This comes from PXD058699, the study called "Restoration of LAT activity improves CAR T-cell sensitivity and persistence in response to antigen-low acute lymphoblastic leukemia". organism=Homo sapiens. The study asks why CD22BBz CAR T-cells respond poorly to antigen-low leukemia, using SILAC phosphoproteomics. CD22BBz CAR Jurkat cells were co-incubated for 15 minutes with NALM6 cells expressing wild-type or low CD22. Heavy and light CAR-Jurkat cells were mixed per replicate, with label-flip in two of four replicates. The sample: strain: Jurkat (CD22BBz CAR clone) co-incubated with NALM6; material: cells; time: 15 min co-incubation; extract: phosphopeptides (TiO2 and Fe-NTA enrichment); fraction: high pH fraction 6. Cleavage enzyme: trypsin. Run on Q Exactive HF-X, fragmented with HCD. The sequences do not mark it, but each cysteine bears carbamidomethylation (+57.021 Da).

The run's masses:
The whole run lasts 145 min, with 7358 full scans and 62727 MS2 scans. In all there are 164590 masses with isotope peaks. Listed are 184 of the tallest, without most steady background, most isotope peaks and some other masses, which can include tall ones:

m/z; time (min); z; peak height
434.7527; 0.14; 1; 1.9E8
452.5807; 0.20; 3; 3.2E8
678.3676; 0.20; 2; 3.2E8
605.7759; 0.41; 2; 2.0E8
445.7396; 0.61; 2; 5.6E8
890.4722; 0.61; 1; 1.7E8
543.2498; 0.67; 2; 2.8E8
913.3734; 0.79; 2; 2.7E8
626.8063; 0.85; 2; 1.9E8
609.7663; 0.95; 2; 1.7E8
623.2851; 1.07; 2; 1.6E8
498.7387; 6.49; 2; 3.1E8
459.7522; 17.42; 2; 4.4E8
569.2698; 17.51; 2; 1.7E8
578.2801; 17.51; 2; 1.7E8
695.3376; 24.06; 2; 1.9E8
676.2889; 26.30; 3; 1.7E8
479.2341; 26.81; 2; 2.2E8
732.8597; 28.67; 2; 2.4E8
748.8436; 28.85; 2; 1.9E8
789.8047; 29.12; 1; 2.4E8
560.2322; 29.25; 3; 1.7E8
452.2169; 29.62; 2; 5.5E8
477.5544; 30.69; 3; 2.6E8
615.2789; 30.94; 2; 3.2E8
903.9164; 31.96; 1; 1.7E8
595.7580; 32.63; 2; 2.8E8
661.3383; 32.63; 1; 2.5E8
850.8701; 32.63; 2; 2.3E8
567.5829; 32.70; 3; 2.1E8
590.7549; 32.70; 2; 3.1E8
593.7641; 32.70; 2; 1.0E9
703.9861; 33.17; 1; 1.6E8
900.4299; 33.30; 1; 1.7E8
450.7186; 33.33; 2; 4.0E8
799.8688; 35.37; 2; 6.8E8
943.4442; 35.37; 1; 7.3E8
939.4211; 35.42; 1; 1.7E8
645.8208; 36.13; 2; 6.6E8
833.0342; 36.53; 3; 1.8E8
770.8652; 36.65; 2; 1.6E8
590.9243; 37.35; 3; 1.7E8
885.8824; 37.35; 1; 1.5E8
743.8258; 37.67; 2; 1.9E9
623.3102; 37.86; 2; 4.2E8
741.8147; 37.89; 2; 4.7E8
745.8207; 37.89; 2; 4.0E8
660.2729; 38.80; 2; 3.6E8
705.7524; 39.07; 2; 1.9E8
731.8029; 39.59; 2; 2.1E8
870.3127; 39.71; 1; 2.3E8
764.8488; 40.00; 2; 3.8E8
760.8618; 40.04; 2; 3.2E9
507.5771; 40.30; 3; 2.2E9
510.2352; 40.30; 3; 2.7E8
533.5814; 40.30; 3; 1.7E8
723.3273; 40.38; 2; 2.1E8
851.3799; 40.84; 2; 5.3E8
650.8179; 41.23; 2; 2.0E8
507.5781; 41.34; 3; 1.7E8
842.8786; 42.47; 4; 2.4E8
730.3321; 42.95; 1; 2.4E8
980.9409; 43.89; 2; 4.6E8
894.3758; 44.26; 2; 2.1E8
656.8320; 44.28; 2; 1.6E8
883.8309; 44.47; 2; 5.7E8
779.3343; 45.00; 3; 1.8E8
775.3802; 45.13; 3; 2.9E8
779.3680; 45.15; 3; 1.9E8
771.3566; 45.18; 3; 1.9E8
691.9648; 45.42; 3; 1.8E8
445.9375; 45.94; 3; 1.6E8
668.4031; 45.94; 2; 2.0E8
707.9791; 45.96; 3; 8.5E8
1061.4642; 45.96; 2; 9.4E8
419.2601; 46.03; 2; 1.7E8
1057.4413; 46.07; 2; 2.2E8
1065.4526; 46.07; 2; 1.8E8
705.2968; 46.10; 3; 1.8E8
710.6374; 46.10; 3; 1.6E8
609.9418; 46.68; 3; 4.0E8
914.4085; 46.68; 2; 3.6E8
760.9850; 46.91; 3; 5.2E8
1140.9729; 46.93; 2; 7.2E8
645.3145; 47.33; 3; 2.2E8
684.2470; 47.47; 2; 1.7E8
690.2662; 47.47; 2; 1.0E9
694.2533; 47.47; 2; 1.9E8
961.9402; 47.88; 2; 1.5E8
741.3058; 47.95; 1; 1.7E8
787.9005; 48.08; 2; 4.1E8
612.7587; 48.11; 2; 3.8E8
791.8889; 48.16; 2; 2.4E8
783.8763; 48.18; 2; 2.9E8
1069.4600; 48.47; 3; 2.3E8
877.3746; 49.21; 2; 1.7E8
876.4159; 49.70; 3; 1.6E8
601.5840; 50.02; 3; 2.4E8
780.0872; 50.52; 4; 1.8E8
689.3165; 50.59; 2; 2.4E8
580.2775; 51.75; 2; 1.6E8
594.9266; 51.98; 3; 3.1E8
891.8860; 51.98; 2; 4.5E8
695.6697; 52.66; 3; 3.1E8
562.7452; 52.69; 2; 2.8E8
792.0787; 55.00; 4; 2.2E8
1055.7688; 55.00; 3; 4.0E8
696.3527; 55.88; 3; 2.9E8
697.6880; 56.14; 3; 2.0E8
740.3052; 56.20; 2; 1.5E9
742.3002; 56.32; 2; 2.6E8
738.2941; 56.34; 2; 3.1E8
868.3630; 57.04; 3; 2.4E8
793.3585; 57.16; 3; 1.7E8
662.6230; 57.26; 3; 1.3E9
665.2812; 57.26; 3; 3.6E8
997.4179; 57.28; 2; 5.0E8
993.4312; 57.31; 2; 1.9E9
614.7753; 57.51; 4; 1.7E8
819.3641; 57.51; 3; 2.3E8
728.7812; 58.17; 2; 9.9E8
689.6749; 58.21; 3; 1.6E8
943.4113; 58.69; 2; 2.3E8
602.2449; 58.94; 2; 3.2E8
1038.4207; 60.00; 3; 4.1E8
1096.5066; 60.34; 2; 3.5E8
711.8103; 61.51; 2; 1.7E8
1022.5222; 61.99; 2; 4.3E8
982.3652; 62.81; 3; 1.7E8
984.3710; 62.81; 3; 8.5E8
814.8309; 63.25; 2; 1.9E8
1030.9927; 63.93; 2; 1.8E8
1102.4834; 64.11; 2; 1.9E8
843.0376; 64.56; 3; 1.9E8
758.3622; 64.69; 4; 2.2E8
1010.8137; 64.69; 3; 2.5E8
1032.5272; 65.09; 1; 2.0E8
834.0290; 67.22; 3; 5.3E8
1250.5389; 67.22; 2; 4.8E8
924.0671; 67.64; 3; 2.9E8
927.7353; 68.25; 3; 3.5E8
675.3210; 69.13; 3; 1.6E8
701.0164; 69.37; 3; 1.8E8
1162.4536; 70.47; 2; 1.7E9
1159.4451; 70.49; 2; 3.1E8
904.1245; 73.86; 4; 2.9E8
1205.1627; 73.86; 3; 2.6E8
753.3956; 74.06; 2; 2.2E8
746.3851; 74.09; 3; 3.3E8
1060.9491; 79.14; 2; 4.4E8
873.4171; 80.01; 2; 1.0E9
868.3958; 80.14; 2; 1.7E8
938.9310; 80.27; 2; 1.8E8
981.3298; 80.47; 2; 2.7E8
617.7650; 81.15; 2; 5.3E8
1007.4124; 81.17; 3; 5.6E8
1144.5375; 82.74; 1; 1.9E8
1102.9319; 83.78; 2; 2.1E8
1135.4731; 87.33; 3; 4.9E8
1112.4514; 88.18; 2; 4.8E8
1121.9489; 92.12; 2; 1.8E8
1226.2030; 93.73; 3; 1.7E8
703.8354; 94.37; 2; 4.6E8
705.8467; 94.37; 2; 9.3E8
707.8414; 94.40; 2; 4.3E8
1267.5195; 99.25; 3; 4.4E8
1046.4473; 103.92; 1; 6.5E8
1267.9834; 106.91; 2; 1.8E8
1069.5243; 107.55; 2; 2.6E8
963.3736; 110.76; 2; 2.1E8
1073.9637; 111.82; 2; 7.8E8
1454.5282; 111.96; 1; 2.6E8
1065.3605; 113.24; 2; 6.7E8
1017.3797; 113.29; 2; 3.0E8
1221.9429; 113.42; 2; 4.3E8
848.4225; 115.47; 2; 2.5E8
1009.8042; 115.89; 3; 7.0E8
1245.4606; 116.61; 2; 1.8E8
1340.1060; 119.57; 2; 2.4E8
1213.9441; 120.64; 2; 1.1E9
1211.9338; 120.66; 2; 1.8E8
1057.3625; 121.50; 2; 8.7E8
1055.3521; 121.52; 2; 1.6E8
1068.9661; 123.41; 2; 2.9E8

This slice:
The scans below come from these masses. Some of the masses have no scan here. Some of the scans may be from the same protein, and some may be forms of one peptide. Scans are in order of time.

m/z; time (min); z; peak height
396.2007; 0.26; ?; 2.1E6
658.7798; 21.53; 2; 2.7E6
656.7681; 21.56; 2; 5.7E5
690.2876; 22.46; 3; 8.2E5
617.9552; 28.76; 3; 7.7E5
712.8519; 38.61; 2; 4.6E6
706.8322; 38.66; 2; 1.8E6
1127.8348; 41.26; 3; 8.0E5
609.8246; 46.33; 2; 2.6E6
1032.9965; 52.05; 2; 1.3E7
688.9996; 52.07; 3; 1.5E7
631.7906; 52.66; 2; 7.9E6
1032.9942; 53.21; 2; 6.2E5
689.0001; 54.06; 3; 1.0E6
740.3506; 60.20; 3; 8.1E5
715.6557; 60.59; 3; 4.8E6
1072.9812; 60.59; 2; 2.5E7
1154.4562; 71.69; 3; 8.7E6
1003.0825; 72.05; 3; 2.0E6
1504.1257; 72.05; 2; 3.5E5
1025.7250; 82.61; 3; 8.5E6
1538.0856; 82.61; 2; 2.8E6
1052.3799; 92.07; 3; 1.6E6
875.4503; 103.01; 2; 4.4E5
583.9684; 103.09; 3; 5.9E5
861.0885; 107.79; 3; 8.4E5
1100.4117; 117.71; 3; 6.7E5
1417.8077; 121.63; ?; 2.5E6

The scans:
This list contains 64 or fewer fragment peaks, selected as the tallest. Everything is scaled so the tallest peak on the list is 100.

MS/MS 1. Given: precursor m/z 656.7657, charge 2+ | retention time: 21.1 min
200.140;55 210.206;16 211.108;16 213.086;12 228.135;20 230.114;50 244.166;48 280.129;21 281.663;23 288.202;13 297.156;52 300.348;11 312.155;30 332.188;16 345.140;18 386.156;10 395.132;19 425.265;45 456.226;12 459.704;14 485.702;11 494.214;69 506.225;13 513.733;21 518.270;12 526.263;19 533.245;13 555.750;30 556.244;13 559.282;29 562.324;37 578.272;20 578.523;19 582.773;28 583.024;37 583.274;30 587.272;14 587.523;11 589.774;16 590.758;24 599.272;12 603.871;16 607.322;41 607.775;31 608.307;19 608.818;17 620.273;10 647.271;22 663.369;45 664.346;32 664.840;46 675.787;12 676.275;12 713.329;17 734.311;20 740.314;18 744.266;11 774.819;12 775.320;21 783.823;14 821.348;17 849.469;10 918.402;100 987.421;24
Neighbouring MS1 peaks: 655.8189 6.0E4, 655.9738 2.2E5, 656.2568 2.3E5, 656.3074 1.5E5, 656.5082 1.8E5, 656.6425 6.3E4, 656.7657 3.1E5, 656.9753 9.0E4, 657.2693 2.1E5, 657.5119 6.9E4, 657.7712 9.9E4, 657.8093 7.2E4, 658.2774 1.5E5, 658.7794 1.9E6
Annotated peaks:
200.140,a2+
211.108,b2-NH3+
228.135,b2+
244.166,y2+
297.156,b3-H3PO4+
395.132,b3+
459.704,y8++
494.214,y9-H3PO4++
533.245,y4+
607.775,prec-H3PO4++
620.273,y5+
734.311,y6+
821.348,y7+
918.402,y8+
987.421,y9-H3PO4+
Candidate: NLS(+79.97)PSNSCEPK
P(correct): 99%
Protein: Transcription factor TFIIIB component B'' homolog (BDP1, A6H8Y1)

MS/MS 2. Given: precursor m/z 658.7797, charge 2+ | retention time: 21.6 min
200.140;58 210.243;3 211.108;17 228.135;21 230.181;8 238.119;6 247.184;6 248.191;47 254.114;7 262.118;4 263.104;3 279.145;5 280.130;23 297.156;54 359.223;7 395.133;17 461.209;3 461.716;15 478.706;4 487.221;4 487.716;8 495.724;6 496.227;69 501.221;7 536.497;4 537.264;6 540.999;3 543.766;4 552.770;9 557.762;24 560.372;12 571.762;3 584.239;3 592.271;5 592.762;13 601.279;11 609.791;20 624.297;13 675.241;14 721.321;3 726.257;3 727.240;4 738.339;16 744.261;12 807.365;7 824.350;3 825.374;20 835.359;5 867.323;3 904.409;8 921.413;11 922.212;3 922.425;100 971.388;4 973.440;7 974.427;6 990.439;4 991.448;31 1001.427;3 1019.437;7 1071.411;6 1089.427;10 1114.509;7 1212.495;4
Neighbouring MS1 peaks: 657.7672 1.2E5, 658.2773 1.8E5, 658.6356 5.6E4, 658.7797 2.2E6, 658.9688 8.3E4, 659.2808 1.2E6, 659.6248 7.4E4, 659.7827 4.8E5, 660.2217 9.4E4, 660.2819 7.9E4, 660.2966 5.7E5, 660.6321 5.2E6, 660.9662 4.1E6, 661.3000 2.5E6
Relative to scan 1, this peptide measures about 4.03 Da heavier. Recurring here: that scan's b2+ and b3+. Moved by the same mass: scan 1's y2+ to 248.191, y4+ to 537.264, y5+ to 624.297, y6+ to 738.339, y7+ to 825.374.
Annotated peaks:
200.140,a2+
211.108,b2-NH3+
228.135,b2+
230.181,y2-H2O+
248.191,y2+
297.156,b3-H3PO4+
359.223,y3-H2O+
395.133,b3+
461.716,y8++
496.227,y9-H3PO4++
537.264,y4+
552.770,y10-H3PO4++
609.791,prec-H3PO4++
624.297,y5+
675.241,int PSNSCE
738.339,y6+
807.365,y7-H2O+
825.374,y7+
904.409,y8-H2O+
922.425,y8+
971.388,b9-H3PO4+
991.448,y9-H3PO4+
1071.411,y9-H2O+
1089.427,y9+
Candidate: NLS(+79.97)PSNSCEPK(+4.03)
P(correct): 99%
Protein: Transcription factor TFIIIB component B'' homolog (BDP1, A6H8Y1)

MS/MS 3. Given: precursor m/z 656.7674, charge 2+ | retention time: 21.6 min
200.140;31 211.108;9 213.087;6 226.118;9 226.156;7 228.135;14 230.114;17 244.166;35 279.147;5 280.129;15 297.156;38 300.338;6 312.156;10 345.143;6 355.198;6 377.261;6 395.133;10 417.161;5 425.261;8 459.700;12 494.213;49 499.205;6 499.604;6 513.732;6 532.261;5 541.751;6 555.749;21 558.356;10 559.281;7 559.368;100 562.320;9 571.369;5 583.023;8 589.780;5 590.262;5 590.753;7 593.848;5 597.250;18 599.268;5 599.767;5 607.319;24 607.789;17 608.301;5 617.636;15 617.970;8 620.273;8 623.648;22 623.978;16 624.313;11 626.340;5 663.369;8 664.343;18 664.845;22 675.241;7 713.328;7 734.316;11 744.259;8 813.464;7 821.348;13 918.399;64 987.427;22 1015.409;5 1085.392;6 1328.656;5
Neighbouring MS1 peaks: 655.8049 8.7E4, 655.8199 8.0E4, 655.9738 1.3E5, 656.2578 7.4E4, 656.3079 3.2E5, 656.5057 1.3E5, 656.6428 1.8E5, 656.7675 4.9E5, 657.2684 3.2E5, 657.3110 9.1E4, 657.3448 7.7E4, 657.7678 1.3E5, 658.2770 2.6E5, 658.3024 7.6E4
The same precursor as scan 1 and at about the same time. Shared peaks include that scan's b2+, b3+, y2+, y5+, y6+, y7+, y8+ and y8++.
Annotated peaks:
200.140,a2+
211.108,b2-NH3+
226.156,y2-H2O+
228.135,b2+
244.166,y2+
297.156,b3-H3PO4+
355.198,y3-H2O+
395.133,b3+
459.700,y8++
494.213,y9-H3PO4++
620.273,y5+
675.241,int PSNSCE
734.316,y6+
821.348,y7+
918.399,y8+
987.427,y9-H3PO4+
1085.392,y9+
Candidate: NLS(+79.97)PSNSCEPK
P(correct): 99%
Protein: Transcription factor TFIIIB component B'' homolog (BDP1, A6H8Y1)

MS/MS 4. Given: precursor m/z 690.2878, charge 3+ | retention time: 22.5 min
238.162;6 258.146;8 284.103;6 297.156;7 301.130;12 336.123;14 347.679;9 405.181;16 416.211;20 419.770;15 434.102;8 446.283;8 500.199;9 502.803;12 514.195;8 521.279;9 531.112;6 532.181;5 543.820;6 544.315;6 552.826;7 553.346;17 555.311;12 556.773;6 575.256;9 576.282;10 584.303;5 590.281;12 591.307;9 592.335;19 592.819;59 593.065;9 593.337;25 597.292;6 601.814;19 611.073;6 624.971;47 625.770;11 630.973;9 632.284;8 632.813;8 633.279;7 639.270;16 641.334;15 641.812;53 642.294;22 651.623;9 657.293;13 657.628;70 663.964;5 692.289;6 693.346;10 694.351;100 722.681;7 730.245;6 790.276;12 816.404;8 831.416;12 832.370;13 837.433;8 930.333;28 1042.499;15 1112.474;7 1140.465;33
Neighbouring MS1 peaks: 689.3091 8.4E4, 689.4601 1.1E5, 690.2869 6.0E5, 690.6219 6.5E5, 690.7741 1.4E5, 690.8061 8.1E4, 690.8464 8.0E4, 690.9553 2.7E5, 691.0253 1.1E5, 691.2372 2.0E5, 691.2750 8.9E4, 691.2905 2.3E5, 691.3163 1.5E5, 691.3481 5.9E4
Annotated peaks:
347.679,y6++
416.211,y7++
514.195,b9-H3PO4++
521.279,y9++
532.181,b4+
591.307,y11-H3PO4++
597.292,y5+
639.270,b11-H3PO4++
657.628,prec-H3PO4+++
692.289,b6-H3PO4+
694.351,y6+
790.276,b6+
831.416,y7+
930.333,b8-H3PO4+
1140.465,b10-H3PO4+
Candidate: S(+79.97)R(+6.02)SDEEAS(+79.97)PLHPACSQK(+4.03)
P(correct): 55%
Lower-ranked matches: SR(+6.02)S(+79.97)DEEAS(+79.97)PLHPACSQK(+4.03) (35%)
The peaks do not settle the modification site.
Protein: Pleckstrin homology domain-containing family M member 2 (PLEKHM2, Q8IWE5)

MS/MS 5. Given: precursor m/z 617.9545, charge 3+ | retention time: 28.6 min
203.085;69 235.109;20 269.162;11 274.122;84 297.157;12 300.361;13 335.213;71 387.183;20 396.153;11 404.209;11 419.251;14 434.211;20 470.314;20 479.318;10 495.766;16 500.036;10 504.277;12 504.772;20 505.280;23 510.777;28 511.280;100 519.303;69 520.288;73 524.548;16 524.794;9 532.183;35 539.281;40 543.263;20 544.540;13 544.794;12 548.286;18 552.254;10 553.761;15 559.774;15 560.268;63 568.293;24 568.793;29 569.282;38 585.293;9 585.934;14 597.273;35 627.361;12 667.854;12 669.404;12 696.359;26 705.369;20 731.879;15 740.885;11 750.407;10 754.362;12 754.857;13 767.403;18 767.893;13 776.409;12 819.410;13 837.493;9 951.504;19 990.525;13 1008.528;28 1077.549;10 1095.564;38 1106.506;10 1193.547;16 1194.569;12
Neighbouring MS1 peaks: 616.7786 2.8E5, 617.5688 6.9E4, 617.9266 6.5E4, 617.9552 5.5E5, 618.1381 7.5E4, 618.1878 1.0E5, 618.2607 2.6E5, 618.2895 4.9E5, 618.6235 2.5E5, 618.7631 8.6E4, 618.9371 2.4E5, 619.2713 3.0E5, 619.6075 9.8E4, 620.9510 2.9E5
Annotated peaks:
203.085,b2+
274.122,b3+
335.213,y3+
504.772,y10-H3PO4++
548.286,y11-H3PO4++
553.761,y10++
585.293,prec-H3PO4+++
597.273,y11++
627.361,y5+
705.369,y15-H3PO4++
740.885,y16-H3PO4++
754.362,y15++
754.857,y15++ 13C
776.409,y17-H3PO4++
951.504,y9-H3PO4+
1008.528,y10-H3PO4+
1095.564,y11-H3PO4+
1106.506,y10+
1193.547,y11+
Candidate: MAAAGGTVSGPSS(+79.97)ACK(+4.03)PGR(+6.02)
P(correct): 55%
Lower-ranked matches: MAAAGGTVSGPS(+79.97)SACK(+4.03)PGR(+6.02) (35%)
The peaks do not settle the modification site.
Protein: E3 ubiquitin-protein ligase HECTD1 (HECTD1, Q9ULT8)

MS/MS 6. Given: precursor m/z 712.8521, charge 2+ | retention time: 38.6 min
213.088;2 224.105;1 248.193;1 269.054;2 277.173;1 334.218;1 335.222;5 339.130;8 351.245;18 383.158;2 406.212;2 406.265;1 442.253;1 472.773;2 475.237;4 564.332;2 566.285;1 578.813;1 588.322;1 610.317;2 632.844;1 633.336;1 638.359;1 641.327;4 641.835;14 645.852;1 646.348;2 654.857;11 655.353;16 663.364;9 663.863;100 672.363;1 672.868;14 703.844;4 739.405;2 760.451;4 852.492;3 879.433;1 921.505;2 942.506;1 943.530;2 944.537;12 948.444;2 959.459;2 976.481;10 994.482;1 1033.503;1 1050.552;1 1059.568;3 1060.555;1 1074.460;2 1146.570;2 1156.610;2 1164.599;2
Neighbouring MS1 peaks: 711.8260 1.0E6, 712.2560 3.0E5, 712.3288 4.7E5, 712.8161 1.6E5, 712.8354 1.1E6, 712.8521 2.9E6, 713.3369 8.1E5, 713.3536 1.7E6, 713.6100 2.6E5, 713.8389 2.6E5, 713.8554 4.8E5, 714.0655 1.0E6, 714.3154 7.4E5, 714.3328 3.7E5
Annotated peaks:
277.173,b2+
334.218,y3-NH3+
351.245,y3+
406.212,b3+
475.237,b4-H3PO4+
588.322,b5-H3PO4+
638.359,y6+
663.863,prec-H3PO4++
703.844,prec-H2O++
739.405,y7+
852.492,y8+
921.505,y9-H3PO4+
976.481,b9-H3PO4+
1033.503,b10-H3PO4+
1050.552,y10-H3PO4+
1074.460,b9+
1164.599,y11-H3PO4+
Candidate: R(+6.02)NES(+79.97)LTATDGLR(+6.02)
P(correct): 99%
Protein: SH3 and PX domain-containing protein 2A (SH3PXD2A, Q5TCZ1)

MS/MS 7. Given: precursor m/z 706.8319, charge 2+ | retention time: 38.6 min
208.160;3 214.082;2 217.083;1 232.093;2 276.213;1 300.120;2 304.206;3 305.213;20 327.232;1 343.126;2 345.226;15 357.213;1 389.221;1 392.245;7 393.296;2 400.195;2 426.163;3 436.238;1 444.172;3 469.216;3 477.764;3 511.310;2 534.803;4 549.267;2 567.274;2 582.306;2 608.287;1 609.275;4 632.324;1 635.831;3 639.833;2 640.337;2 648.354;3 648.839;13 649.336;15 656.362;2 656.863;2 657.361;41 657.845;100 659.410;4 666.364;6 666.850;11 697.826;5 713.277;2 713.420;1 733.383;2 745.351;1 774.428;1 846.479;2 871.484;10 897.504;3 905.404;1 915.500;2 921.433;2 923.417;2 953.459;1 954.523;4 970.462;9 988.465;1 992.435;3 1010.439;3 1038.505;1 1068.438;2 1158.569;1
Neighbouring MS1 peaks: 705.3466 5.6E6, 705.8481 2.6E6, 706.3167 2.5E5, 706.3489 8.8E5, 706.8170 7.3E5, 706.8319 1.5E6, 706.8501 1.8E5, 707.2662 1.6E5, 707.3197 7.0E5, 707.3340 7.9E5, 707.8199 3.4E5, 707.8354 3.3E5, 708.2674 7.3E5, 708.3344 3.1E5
Annotated peaks:
217.083,int TD
345.226,y3+
400.195,b3+
469.216,b4-H3PO4+
582.306,b5-H3PO4+
657.845,prec-H3PO4++
697.826,prec-H2O++
733.383,y7+
846.479,y8+
915.500,y9-H3PO4+
970.462,b9-H3PO4+
1068.438,b9+
1158.569,y11-H3PO4+
Candidate: RNES(+79.97)LTATDGLR
P(correct): 99%
Protein: SH3 and PX domain-containing protein 2A (SH3PXD2A, Q5TCZ1)

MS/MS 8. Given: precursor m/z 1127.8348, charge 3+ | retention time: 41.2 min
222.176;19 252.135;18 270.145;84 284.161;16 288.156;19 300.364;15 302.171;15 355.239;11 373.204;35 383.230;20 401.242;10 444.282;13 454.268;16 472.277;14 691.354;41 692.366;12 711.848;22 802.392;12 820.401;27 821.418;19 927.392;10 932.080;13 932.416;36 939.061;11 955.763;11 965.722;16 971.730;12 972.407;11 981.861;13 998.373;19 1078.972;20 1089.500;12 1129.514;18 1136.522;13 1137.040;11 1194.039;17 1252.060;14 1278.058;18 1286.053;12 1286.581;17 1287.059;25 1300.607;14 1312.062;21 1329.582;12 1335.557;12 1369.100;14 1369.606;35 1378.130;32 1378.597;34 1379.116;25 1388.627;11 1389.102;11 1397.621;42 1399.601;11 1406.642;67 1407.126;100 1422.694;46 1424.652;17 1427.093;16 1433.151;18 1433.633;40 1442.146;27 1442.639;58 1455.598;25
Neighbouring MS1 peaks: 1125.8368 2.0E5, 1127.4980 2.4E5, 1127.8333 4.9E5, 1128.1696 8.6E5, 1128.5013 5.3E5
Annotated peaks:
222.176,y2+
270.145,b3-H2O+
284.161,int STL-H2O
288.156,b3+
302.171,int STL
383.230,b4-H2O+
401.242,b4+
444.282,a5+
454.268,b5-H2O+
472.277,b5+
691.354,y6+
711.848,y12++
802.392,y7-H2O+
820.401,y7+
821.418,y14++
1136.522,y19++
1194.039,y20++
1286.053,y22-H3PO4++
1329.582,y23-H3PO4++
1378.130,y24-H3PO4++
1378.597,y23++
1406.642,y25-H3PO4++
1422.694,y12+
1427.093,y24++
1442.146,y26-H3PO4++
1442.639,y26-H3PO4++ 13C
1455.598,y25++
Candidate: VSTLAGPSS(+79.97)DDENEEESK(+4.03)PEK(+4.03)EDEPQEDAK(+4.03)
P(correct): 55%
Lower-ranked matches: VSTLAGPS(+79.97)SDDENEEESK(+4.03)PEK(+4.03)EDEPQEDAK(+4.03) (35%)
The peaks do not settle the modification site.
Protein: E3 ubiquitin-protein ligase HECTD1 (HECTD1, Q9ULT8)

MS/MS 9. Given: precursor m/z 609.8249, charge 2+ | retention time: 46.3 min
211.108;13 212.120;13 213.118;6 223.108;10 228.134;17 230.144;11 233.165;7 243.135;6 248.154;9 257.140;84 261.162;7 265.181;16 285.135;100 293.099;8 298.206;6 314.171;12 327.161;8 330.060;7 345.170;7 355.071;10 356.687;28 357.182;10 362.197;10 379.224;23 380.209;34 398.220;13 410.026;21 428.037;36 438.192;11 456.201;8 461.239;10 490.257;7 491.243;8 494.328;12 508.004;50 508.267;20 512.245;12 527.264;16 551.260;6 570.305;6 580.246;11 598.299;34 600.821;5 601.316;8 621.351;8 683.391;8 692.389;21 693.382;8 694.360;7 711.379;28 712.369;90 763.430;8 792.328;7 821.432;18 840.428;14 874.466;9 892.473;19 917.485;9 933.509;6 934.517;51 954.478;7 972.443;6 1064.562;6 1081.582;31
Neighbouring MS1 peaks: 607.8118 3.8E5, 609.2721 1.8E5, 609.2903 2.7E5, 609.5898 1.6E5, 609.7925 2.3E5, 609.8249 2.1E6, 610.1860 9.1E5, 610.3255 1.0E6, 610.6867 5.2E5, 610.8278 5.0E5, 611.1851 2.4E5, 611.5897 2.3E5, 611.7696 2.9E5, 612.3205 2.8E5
Annotated peaks:
233.165,int FL-CO
243.135,int LE
248.154,y2-NH3+
257.140,a2+
261.162,int FL
265.181,y2+
285.135,b2+
314.171,int LEA
362.197,y3-NH3+
379.224,y3+
380.209,b3-H2O+
398.220,b3+
461.239,int FLEA
490.257,y4-H2O+
491.243,y4-NH3+
508.267,y4+
527.264,b4+
570.305,a5+
598.299,b5+
600.821,prec-H2O++
601.316,prec-NH3++
621.351,y5+
683.391,a6+
692.389,y6+
711.379,b6+
821.432,y7+
840.428,b7+
917.485,y8-NH3+
934.517,y8+
954.478,b8+
1064.562,y9-NH3+
1081.582,y9+
Candidate: HFLEAIENNK(+4.03)
P(correct): 99%
Protein: Zinc finger CCCH domain-containing protein 15 (ZC3H15, Q8WU90)

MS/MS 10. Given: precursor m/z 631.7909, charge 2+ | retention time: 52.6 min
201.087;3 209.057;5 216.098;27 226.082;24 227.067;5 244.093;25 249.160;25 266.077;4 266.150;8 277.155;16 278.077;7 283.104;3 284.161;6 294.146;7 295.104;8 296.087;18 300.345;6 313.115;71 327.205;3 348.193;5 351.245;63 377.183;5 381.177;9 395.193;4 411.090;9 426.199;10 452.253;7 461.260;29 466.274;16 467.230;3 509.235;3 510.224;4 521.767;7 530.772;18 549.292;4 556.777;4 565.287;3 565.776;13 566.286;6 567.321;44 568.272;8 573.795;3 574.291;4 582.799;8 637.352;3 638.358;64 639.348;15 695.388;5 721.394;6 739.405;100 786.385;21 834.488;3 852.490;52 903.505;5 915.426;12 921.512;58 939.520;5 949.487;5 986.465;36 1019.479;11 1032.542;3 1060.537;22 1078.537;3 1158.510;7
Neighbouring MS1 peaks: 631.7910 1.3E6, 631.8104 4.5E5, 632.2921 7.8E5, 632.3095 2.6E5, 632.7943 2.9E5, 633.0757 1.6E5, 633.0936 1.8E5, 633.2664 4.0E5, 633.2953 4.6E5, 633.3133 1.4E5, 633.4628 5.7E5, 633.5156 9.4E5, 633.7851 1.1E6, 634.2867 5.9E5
Against scan 6, this peptide measures about 162.12 Da lighter. The peaks in common include that scan's y3+, y6+, y7+ and y8+. Shifted by that mass: scan 6's b3+ to 244.093 (b2+ here).
Annotated peaks:
216.098,a2+
226.082,b2-H2O+
227.067,b2-NH3+
244.093,b2+
284.161,y5++
313.115,b3-H3PO4+
351.245,y3+
411.090,b3+
426.199,b4-H3PO4+
461.260,y9-H3PO4++
466.274,y4+
567.321,y5+
582.799,prec-H3PO4++
638.358,y6+
721.394,y7-H2O+
739.405,y7+
852.490,y8+
921.512,y9-H3PO4+
1019.479,y9+
Candidate: NES(+79.97)LTATDGLR(+6.02)
P(correct): 99%
Protein: SH3 and PX domain-containing protein 2A (SH3PXD2A, Q5TCZ1)

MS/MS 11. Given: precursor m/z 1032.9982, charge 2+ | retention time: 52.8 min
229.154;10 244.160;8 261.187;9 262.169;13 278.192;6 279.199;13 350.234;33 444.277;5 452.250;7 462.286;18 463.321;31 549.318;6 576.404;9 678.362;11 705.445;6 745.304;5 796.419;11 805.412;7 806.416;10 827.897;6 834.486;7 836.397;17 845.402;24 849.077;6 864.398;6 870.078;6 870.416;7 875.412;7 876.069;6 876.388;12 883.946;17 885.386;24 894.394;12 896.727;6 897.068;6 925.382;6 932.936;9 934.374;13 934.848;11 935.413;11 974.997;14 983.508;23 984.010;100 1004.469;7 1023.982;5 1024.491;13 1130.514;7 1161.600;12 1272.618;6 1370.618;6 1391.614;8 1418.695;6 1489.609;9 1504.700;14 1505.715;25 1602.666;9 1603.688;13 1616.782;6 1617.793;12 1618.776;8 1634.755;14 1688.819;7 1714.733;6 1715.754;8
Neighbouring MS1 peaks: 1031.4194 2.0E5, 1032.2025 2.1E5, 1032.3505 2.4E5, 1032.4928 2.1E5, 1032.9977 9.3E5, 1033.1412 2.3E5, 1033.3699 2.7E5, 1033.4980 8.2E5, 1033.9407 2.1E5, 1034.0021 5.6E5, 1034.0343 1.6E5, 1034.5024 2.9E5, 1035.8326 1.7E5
Annotated peaks:
261.187,y2-H2O+
262.169,y2-NH3+
279.199,y2+
350.234,y3+
444.277,b4-H2O+
462.286,b4+
463.321,y4+
549.318,b5+
576.404,y5+
678.362,b6+
705.445,y6+
745.304,b12++
806.416,b7+
834.486,y7+
883.946,y15-H3PO4++
885.386,b15-NH3++
932.936,y15++
984.010,prec-H3PO4++
1004.469,b9-H3PO4+
1023.982,prec-H2O++
1024.491,prec-NH3++
1130.514,y9+
1161.600,y10-H3PO4+
1370.618,y11-NH3+
1391.614,b12-H3PO4+
1418.695,y12-H3PO4+
1489.609,b12+
1504.700,b13-H3PO4+
1505.715,y13-H3PO4+
1602.666,b13+
1603.688,y13+
1617.793,b14-H3PO4+
1634.755,y14-H3PO4+
1688.819,b15-H3PO4+
1714.733,y14-H2O+
1715.754,b14+
Candidate: SLK(+4.03)ESEQES(+79.97)EEEILAQK(+4.03)
P(correct): 99%
Protein: HIRA-interacting protein 3 (HIRIP3, Q9BW71)

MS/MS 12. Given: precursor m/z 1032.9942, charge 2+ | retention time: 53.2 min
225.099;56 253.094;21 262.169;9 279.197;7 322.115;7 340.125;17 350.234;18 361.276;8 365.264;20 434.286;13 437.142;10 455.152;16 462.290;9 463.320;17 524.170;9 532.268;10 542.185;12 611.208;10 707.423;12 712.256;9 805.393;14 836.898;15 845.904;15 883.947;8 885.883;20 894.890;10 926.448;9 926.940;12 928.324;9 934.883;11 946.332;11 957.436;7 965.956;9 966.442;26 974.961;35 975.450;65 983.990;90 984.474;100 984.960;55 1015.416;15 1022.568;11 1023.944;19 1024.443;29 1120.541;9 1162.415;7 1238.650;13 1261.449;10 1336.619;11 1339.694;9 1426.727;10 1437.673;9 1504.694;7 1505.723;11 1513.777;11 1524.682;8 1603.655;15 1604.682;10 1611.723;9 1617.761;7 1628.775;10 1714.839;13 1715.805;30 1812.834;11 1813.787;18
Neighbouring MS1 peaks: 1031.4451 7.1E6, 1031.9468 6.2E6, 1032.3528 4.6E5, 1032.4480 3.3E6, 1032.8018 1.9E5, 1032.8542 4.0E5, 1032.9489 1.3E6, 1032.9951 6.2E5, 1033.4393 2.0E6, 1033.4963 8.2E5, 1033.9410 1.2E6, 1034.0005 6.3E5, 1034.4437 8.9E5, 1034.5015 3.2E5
The same precursor as scan 11 and at about the same time. A modification may sit on another residue here, which would move the fragments between the two sites. Shared peaks include scan 11's b4+, y2+, y3+ and y4+.
Annotated peaks:
262.169,y2-NH3+
279.197,y2+
350.234,y3+
462.290,b4+
463.320,y4+
883.947,y15-H3PO4++
1504.694,b13-H3PO4+
1505.723,y13-H3PO4+
Candidate: SLK(+4.03)ES(+79.97)EQESEEEILAQK(+4.03)
P(correct): 60%
Lower-ranked matches: SLK(+4.03)ESEQES(+79.97)EEEILAQK(+4.03) (25%)
The peaks do not settle the modification site.
Protein: HIRA-interacting protein 3 (HIRIP3, Q9BW71), if the peptide is right

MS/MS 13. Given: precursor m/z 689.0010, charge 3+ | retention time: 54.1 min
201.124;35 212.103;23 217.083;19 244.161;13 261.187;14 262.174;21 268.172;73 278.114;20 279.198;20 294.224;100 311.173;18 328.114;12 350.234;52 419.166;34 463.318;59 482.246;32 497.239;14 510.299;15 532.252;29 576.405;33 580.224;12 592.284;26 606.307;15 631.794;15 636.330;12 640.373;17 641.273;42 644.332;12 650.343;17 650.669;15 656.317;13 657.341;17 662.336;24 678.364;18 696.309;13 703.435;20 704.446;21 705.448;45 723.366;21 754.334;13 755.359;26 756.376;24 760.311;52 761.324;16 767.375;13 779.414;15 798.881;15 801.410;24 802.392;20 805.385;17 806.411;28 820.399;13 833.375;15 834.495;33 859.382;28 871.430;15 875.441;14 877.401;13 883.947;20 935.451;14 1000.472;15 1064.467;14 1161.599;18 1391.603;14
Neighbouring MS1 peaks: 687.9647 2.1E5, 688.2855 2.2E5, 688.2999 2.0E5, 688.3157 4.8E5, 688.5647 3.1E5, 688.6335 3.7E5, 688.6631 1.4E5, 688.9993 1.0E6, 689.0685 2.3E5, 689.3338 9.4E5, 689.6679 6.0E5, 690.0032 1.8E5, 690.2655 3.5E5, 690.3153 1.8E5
The same neutral mass as scan 11, in a different charge state. The peaks in common include that scan's b6+, b7+, y2+, y3+, y4+, y5+, y6+ and y7+.
Annotated peaks:
201.124,b2+
261.187,y2-H2O+
262.174,y2-NH3+
279.198,y2+
350.234,y3+
463.318,y4+
576.405,y5+
631.794,b11-H3PO4++
678.364,b6+
696.309,b12-H3PO4++
705.448,y6+
806.411,b7+
834.495,y7+
883.947,y15-H3PO4++
1161.599,y10-H3PO4+
1391.603,b12-H3PO4+
Candidate: SLK(+4.03)ESEQES(+79.97)EEEILAQK(+4.03)
P(correct): 99%
Protein: HIRA-interacting protein 3 (HIRIP3, Q9BW71)

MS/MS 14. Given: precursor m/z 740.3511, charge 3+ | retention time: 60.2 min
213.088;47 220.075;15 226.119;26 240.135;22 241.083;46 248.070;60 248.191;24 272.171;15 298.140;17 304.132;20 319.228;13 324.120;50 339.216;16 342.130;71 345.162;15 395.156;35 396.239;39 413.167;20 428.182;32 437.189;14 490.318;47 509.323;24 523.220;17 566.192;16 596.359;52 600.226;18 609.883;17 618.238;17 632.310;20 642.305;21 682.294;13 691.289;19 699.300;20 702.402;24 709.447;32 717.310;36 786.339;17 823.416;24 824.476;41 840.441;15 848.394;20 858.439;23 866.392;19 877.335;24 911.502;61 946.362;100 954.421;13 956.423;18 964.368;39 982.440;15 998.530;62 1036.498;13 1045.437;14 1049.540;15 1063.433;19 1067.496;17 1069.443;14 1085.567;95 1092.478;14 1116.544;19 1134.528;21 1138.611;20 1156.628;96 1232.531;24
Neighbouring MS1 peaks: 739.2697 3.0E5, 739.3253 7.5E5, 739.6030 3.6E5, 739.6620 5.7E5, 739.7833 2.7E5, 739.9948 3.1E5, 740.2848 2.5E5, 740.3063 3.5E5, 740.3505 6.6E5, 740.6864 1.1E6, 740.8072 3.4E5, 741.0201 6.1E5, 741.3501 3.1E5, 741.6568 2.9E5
Annotated peaks:
220.075,int CS-CO
248.070,int CS
339.216,y3+
396.239,y4+
509.323,y5+
523.220,b10-H2O++
596.359,y6+
600.226,b6-H2O+
618.238,b6+
699.300,b7-H2O+
709.447,y7+
717.310,b7+
824.476,y8+
866.392,b9-H3PO4+
877.335,b8+
911.502,y9+
946.362,b9-H2O+
964.368,b9+
998.530,y10+
1036.498,b11-H3PO4+
1045.437,b10-H2O+
1063.433,b10+
1085.567,y11+
1138.611,y12-H2O+
Candidate: K(+4.03)GSS(+79.97)SSVCSVASSSDISLGSTK(+4.03)
P(correct): 40%
Lower-ranked matches: K(+4.03)GS(+79.97)SSSVCSVASSSDISLGSTK(+4.03) (35%); K(+4.03)GSSS(+79.97)SVCSVASSSDISLGSTK(+4.03) (20%)
The peaks do not settle the modification site.
Protein: E3 ubiquitin-protein ligase HECTD1 (HECTD1, Q9ULT8)

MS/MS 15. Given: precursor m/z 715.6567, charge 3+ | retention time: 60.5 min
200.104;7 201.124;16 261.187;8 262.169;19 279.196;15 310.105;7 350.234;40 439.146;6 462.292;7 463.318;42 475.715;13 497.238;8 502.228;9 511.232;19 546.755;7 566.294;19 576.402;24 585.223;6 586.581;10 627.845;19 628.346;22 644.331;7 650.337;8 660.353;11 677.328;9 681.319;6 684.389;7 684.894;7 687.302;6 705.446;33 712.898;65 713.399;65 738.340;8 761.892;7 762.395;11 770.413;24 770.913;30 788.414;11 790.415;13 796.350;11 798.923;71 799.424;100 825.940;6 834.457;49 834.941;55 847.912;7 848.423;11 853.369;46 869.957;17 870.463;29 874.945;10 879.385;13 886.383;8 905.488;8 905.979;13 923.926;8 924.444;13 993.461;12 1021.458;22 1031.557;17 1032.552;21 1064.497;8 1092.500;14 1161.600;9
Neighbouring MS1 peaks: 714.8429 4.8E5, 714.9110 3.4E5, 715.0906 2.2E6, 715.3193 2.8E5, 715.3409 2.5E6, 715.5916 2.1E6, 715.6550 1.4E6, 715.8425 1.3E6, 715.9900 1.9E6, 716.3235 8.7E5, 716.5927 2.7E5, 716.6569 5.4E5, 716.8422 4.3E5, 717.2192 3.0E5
Against scan 11, this peptide measures about 79.97 Da heavier. Shared peaks include that scan's y2+, y3+, y4+, y5+ and y6+. Moved by the same mass: that scan's b7+ to 886.383.
Annotated peaks:
201.124,b2+
261.187,y2-H2O+
262.169,y2-NH3+
279.196,y2+
350.234,y3+
463.318,y4+
576.402,y5+
660.353,b6-H3PO4+
705.446,y6+
788.414,b7-H3PO4+
886.383,b7+
923.926,y15-H3PO4++
1032.552,y9-H3PO4+
1161.600,y10-H3PO4+
Candidate: SLK(+4.03)ES(+79.97)EQES(+79.97)EEEILAQK(+4.03)
P(correct): 98%
Protein: HIRA-interacting protein 3 (HIRIP3, Q9BW71)

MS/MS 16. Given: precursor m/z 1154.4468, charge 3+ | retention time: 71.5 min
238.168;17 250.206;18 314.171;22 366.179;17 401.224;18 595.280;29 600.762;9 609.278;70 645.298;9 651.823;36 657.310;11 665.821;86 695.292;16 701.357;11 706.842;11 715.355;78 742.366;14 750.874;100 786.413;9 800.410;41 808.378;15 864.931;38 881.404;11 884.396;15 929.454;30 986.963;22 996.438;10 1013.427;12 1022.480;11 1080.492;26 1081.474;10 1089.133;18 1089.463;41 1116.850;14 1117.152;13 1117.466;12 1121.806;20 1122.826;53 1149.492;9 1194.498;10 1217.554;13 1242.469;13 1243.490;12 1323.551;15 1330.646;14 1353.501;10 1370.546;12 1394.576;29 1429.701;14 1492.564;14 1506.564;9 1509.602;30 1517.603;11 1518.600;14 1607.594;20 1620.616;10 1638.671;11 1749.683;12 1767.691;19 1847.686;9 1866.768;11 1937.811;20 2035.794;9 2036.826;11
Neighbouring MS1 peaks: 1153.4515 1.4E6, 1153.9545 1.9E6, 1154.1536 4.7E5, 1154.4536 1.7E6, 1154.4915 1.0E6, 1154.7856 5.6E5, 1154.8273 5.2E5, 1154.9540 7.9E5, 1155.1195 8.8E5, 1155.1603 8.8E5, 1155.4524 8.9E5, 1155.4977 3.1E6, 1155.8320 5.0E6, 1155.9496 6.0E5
Annotated peaks: none
Candidate: unassigned

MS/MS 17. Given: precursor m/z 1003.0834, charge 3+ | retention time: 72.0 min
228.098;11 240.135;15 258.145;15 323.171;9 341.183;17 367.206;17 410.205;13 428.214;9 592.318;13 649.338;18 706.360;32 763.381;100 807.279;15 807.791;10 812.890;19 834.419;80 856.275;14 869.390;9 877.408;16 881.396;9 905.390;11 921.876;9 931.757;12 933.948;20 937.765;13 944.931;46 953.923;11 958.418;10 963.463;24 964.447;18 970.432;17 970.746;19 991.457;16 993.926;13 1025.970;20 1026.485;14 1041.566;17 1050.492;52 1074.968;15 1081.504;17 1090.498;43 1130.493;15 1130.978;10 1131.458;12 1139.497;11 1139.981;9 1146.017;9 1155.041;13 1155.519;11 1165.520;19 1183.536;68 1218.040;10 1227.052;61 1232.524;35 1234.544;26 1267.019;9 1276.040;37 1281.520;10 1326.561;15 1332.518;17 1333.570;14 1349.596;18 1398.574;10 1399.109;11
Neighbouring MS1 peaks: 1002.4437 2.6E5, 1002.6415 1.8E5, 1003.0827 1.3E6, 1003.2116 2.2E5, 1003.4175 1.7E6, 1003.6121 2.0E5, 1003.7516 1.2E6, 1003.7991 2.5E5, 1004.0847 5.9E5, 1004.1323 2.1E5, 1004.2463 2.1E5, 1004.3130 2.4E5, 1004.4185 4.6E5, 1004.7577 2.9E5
Annotated peaks:
240.135,b3-H2O+
258.145,b3+
341.183,b4-H2O+
367.206,y3+
428.214,b5-H2O+
592.318,y5+
649.338,y6+
706.360,y7+
763.381,y8+
812.890,y16-H3PO4++
834.419,y9+
877.408,y17-H3PO4++
933.948,y18-H3PO4++
963.463,y10+
970.432,prec-H3PO4+++
991.457,y19-H3PO4++
1050.492,y11+
1074.968,y20-H3PO4++
1130.978,b22-H3PO4++
1139.497,y21-H3PO4++
1165.520,y12+
1232.524,y23-H3PO4++
1234.544,y13-H3PO4+
1276.040,y24-H3PO4++
1281.520,y23++
1326.561,y25-H3PO4++
1332.518,y13+
1398.574,y27-H3PO4++
Candidate: LGSTSGEES(+79.97)DLER(+6.02)EVS(+79.97)DSEAGGGPQGER(+6.02)
P(correct): 99%
Protein: HIRA-interacting protein 3 (HIRIP3, Q9BW71)

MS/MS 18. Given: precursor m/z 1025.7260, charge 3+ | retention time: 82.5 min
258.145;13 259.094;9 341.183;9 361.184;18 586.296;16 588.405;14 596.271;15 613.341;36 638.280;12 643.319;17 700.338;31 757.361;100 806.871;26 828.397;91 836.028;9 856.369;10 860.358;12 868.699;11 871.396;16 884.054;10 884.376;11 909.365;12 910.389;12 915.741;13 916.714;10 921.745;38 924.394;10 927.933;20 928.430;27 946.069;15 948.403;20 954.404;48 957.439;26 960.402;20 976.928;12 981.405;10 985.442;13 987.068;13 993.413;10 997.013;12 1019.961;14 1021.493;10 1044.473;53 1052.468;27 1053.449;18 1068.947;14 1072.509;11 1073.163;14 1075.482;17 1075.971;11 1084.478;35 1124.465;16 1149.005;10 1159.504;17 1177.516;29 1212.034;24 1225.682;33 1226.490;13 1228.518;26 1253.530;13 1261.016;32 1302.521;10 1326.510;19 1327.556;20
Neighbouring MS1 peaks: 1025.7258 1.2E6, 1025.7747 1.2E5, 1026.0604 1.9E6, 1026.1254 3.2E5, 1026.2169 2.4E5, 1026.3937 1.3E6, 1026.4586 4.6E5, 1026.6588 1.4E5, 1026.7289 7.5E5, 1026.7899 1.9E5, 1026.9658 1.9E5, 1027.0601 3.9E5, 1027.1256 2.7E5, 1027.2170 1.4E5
Annotated peaks:
258.145,b3+
259.094,int EE
341.183,b4-H2O+
361.184,y3+
586.296,y5+
643.319,y6+
700.338,y7+
757.361,y8+
806.871,y16-H3PO4++
828.397,y9+
871.396,y17-H3PO4++
927.933,y18-H3PO4++
928.430,y18-H3PO4++ 13C
957.439,y10+
976.928,y18++
985.442,y19-H3PO4++
1044.473,y11+
1068.947,y20-H3PO4++
1159.504,y12+
1226.490,y23-H3PO4++
1228.518,y13-H3PO4+
1326.510,y13+
Candidate: LGSTS(+79.97)GEES(+79.97)DLEREVS(+79.97)DSEAGGGPQGER
P(correct): 60%
Lower-ranked matches: LGST(+79.97)SGEES(+79.97)DLEREVS(+79.97)DSEAGGGPQGER (20%); LGS(+79.97)TSGEES(+79.97)DLEREVS(+79.97)DSEAGGGPQGER (15%)
The peaks do not settle the modification site.
Protein: HIRA-interacting protein 3 (HIRIP3, Q9BW71)

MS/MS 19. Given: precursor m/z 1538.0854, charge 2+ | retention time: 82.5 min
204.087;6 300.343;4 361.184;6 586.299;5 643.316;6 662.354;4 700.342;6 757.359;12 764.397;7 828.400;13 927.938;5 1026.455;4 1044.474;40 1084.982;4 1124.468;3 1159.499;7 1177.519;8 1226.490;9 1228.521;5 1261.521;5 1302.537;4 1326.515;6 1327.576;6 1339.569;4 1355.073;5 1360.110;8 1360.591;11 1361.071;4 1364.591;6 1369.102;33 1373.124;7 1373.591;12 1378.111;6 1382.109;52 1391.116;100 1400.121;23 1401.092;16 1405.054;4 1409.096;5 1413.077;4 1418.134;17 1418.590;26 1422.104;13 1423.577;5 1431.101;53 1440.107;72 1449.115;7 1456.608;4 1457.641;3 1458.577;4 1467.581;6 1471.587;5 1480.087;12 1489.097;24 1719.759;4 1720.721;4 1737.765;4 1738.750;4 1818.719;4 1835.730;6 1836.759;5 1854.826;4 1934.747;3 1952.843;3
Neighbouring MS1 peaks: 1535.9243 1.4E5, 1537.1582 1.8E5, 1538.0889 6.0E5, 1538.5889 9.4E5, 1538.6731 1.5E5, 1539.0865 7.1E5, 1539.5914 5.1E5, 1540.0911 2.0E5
Annotated peaks:
361.184,y3+
586.299,y5+
643.316,y6+
700.342,y7+
757.359,y8+
828.400,y9+
927.938,y18-H3PO4++
1026.455,y11-H2O+
1044.474,y11+
1159.499,y12+
1226.490,y23-H3PO4++
1228.521,y13-H3PO4+
1326.515,y13+
1327.576,y14-H3PO4+
1423.577,b13-H3PO4+
1489.097,prec-H3PO4++
1952.843,y18+
Candidate: LGS(+79.97)TSGEES(+79.97)DLEREVS(+79.97)DSEAGGGPQGER
P(correct): 25%
Lower-ranked matches: LGSTS(+79.97)GEES(+79.97)DLEREVS(+79.97)DSEAGGGPQGER (20%); LGS(+79.97)TS(+79.97)GEESDLEREVS(+79.97)DSEAGGGPQGER (15%); LGST(+79.97)SGEES(+79.97)DLEREVS(+79.97)DSEAGGGPQGER (10%)
The peaks do not settle the modification site.
Protein: HIRA-interacting protein 3 (HIRIP3, Q9BW71), if the peptide is right

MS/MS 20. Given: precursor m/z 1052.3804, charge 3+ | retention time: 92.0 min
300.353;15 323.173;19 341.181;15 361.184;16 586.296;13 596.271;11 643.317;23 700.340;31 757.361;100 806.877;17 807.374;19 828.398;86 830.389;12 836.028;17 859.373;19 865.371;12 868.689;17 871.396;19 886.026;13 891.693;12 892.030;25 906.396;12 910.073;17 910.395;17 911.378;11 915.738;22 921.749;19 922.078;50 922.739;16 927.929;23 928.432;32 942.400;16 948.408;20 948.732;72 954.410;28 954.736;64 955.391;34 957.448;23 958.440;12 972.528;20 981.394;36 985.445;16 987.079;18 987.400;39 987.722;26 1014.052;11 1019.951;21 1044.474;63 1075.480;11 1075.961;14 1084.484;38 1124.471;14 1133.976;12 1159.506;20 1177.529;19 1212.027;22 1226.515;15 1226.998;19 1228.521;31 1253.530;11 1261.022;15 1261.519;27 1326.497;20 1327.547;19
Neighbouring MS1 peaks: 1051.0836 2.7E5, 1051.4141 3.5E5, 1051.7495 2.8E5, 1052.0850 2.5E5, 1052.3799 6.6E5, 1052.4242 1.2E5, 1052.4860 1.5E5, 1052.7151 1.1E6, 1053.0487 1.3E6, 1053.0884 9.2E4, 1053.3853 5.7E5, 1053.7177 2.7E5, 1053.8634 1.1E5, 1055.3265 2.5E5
Annotated peaks:
341.181,b4-H3PO4+
361.184,y3+
586.296,y5+
643.317,y6+
700.340,y7+
757.361,y8+
806.877,y16-H3PO4++
807.374,y16-H3PO4++ 13C
828.398,y9+
871.396,y17-H3PO4++
911.378,y17-H2O++
927.929,y18-H3PO4++
928.432,y18-H3PO4++ 13C
957.448,y10+
985.445,y19-H3PO4++
1044.474,y11+
1159.506,y12+
1228.521,y13-H3PO4+
1326.497,y13+
Candidate: LGS(+79.97)TS(+79.97)GEES(+79.97)DLEREVS(+79.97)DSEAGGGPQGER
P(correct): 55%
Lower-ranked matches: LGST(+79.97)S(+79.97)GEES(+79.97)DLEREVS(+79.97)DSEAGGGPQGER (20%); LGS(+79.97)T(+79.97)SGEES(+79.97)DLEREVS(+79.97)DSEAGGGPQGER (15%); LGS(+79.97)T(+79.97)S(+79.97)GEESDLEREVS(+79.97)DSEAGGGPQGER (5%)
The peaks do not settle the modification site.
Protein: HIRA-interacting protein 3 (HIRIP3, Q9BW71)

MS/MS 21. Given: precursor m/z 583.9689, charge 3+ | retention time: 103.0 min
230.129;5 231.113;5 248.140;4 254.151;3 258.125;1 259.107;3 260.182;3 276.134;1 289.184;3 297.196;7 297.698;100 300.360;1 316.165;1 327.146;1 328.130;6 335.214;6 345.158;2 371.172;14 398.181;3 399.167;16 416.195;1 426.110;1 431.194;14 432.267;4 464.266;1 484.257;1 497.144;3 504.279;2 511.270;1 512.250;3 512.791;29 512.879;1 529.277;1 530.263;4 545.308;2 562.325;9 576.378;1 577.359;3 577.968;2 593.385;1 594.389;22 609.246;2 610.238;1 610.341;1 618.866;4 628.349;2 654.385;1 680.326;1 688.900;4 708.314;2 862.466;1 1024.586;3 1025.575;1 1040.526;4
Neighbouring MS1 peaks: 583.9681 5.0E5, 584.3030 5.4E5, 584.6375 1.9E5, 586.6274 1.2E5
Annotated peaks:
248.140,a2+
258.125,b2-H2O+
259.107,b2-NH3+
260.182,int PR(+6.02)
276.134,b2+
289.184,y5-NH3++
297.698,y5++
316.165,int PAF
335.214,y3+
345.158,b3-H3PO4+
416.195,b4-H3PO4+
426.110,b3-NH3+
431.194,int PAFD
464.266,y8++
497.144,b4-NH3+
504.279,y9-NH3++
512.791,y9++
529.277,b5-H3PO4+
562.325,y10++
577.359,y5-NH3+
577.968,prec-H2O+++
594.389,y5+
609.246,b5-H2O+
618.866,y11++
628.349,b6-H3PO4+
654.385,y12++
688.900,y13-H3PO4++
708.314,b6-H2O+
Candidate: QFS(+79.97)ALVPAFDPR(+6.02)PGR(+6.02)
P(correct): 99%
Protein: E3 ubiquitin-protein ligase HECTD1 (HECTD1, Q9ULT8)

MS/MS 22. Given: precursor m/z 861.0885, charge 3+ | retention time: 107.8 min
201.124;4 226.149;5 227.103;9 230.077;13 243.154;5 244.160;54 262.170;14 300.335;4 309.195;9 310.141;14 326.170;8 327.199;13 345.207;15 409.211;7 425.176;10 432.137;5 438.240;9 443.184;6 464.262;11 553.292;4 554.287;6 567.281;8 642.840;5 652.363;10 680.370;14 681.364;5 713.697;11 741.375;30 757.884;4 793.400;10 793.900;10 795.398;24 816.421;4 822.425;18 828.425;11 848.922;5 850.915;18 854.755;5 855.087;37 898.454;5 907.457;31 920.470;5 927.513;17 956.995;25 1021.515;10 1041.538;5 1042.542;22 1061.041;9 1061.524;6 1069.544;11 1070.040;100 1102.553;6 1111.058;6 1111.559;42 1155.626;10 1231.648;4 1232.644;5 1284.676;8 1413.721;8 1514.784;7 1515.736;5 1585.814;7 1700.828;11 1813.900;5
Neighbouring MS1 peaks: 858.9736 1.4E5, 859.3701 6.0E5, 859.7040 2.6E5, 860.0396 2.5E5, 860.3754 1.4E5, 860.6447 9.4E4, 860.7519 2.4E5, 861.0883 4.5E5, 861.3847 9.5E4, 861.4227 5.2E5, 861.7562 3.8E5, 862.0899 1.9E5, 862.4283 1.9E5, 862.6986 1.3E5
Annotated peaks:
227.103,int PE
244.160,b2-H2O+
262.170,b2+
309.195,y3+
326.170,int PEV
345.207,b3-H3PO4+
425.176,b3-H2O+
438.240,y4+
443.184,b3+
464.262,y8++
554.287,int PEVID
567.281,y5+
642.840,y11++
680.370,y6+
713.697,y19+++
757.884,y13++
793.400,y14++
793.900,y14++ 13C
795.398,y7+
828.425,prec-H3PO4+++
850.915,y15++
855.087,prec-H2O+++
898.454,y16-H2O++
907.457,y16++
927.513,y8+
956.995,y17++
1021.515,y18++
1042.542,y9+
1061.041,y19-H2O++
1061.524,y19-NH3++
1070.040,y19++
1111.559,y20-H3PO4++
1155.626,y10+
1284.676,y11+
1413.721,y12+
1585.814,y14+
1700.828,y15+
1813.900,y16+
Candidate: EK(+4.03)T(+79.97)PEVIDATEEIDK(+4.03)DLEEAGR(+6.02)
P(correct): 99%
Protein: Transcription factor TFIIIB component B'' homolog (BDP1, A6H8Y1)

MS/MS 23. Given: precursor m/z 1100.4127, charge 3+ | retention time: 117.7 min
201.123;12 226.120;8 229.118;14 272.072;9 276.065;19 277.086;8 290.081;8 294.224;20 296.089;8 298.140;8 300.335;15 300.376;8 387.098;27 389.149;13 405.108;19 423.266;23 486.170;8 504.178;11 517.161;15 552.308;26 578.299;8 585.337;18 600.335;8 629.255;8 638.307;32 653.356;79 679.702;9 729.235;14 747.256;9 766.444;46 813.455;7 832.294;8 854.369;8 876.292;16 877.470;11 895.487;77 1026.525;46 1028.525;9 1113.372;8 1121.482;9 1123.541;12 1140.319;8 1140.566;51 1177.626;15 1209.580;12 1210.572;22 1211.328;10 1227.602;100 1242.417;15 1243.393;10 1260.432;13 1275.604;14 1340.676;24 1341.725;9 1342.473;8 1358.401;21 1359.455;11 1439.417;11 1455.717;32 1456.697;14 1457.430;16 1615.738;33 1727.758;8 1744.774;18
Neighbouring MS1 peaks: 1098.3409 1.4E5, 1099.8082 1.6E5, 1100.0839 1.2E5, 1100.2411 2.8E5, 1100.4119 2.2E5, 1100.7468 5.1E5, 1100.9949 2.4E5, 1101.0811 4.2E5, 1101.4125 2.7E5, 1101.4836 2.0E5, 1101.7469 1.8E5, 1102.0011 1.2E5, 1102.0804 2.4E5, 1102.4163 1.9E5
Annotated peaks:
201.123,int LS
229.118,int EV
272.072,int EC-H2O
276.065,int CD
277.086,int EM(+15.99)
290.081,int EC
294.224,y2+
387.098,int ECD-H2O
389.149,int VEC
405.108,int ECD
423.266,y3+
504.178,int VECD
517.161,b4-H2O+
552.308,y4+
653.356,y5+
747.256,b6-H3PO4+
766.444,y6+
876.292,b7-H3PO4+
877.470,y7-H2O+
895.487,y7+
1026.525,y8+
1123.541,y9-NH3+
1140.566,y9+
1209.580,y10-H2O+
1210.572,y10-NH3+
1227.602,y10+
1340.676,y11+
1358.401,b11-H3PO4+
1455.717,y12+
1615.738,y13+
1727.758,y14-NH3+
1744.774,y14+
Candidate: EEEM(+15.99)ET(+79.97)ES(+79.97)DAEVECDLSNMEITEELR(+6.02)
P(correct): 99%
Protein: Gem-associated protein 8 (GEMIN8, Q9NWZ8)

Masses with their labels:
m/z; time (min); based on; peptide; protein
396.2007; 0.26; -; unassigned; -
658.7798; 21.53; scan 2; NLS(+79.97)PSNSCEPK(+4.03); BDP1
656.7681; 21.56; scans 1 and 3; NLS(+79.97)PSNSCEPK; BDP1
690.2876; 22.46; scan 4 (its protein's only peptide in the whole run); S(+79.97)R(+6.02)SDEEAS(+79.97)PLHPACSQK(+4.03) (site uncertain); PLEKHM2 (rests on one peptide)
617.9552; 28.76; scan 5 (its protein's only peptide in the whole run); MAAAGGTVSGPSS(+79.97)ACK(+4.03)PGR(+6.02) (site uncertain); HECTD1 (rests on one peptide)
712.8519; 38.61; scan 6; R(+6.02)NES(+79.97)LTATDGLR(+6.02); SH3PXD2A
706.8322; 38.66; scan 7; RNES(+79.97)LTATDGLR; SH3PXD2A
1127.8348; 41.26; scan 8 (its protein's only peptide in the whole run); VSTLAGPSS(+79.97)DDENEEESK(+4.03)PEK(+4.03)EDEPQEDAK(+4.03) (site uncertain); HECTD1 (rests on one peptide)
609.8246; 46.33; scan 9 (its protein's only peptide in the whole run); HFLEAIENNK(+4.03); ZC3H15 (rests on one peptide)
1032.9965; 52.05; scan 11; SLK(+4.03)ESEQES(+79.97)EEEILAQK(+4.03); HIRIP3
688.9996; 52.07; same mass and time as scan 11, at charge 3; SLK(+4.03)ESEQES(+79.97)EEEILAQK(+4.03); HIRIP3
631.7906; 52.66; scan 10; NES(+79.97)LTATDGLR(+6.02); SH3PXD2A
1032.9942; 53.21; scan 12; SLK(+4.03)ES(+79.97)EQESEEEILAQK(+4.03) (uncertain); HIRIP3, if the peptide is right
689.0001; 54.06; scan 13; SLK(+4.03)ESEQES(+79.97)EEEILAQK(+4.03); HIRIP3
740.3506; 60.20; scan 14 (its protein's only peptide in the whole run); K(+4.03)GSS(+79.97)SSVCSVASSSDISLGSTK(+4.03) (site uncertain); HECTD1 (rests on one peptide)
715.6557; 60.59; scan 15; SLK(+4.03)ES(+79.97)EQES(+79.97)EEEILAQK(+4.03); HIRIP3
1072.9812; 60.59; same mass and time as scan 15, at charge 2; SLK(+4.03)ES(+79.97)EQES(+79.97)EEEILAQK(+4.03); HIRIP3
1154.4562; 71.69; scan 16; unassigned; -
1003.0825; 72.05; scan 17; LGSTSGEES(+79.97)DLER(+6.02)EVS(+79.97)DSEAGGGPQGER(+6.02); HIRIP3
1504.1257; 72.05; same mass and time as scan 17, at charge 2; LGSTSGEES(+79.97)DLER(+6.02)EVS(+79.97)DSEAGGGPQGER(+6.02); HIRIP3
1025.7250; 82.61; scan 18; LGSTS(+79.97)GEES(+79.97)DLEREVS(+79.97)DSEAGGGPQGER (site uncertain); HIRIP3
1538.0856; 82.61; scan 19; LGS(+79.97)TSGEES(+79.97)DLEREVS(+79.97)DSEAGGGPQGER (only a guess); HIRIP3, if the peptide is right
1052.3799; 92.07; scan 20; LGS(+79.97)TS(+79.97)GEES(+79.97)DLEREVS(+79.97)DSEAGGGPQGER (site uncertain); HIRIP3
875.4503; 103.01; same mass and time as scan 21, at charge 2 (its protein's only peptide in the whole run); QFS(+79.97)ALVPAFDPR(+6.02)PGR(+6.02); HECTD1 (rests on one peptide)
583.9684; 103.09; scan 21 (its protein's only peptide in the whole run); QFS(+79.97)ALVPAFDPR(+6.02)PGR(+6.02); HECTD1 (rests on one peptide)
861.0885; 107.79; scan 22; EK(+4.03)T(+79.97)PEVIDATEEIDK(+4.03)DLEEAGR(+6.02); BDP1
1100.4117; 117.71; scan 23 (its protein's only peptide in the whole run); EEEM(+15.99)ET(+79.97)ES(+79.97)DAEVECDLSNMEITEELR(+6.02); GEMIN8 (rests on one peptide)
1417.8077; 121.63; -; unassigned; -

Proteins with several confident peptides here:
- Scans 1, 2, 3 and 22: 2 peptides of Transcription factor TFIIIB component B'' homolog (BDP1, A6H8Y1). These scans cover residues 913-934 and 1522-1532 of its 2624 residues.
- Scans 5, 8, 14 and 21: 4 peptides of E3 ubiquitin-protein ligase HECTD1 (HECTD1, Q9ULT8). These scans cover residues 240-258, 624-653, 1382-1403 and 1770-1784 of its 2610 residues.
- Scans 6, 7 and 10: 2 peptides of SH3 and PX domain-containing protein 2A (SH3PXD2A, Q5TCZ1). These scans cover residues 999-1010 of its 1133 residues.
- Scans 11, 13, 15, 17, 18 and 20: 2 peptides of HIRA-interacting protein 3 (HIRIP3, Q9BW71). These scans cover residues 219-235 and 355-382 of its 556 residues. Scans 12 and 19 may belong here too.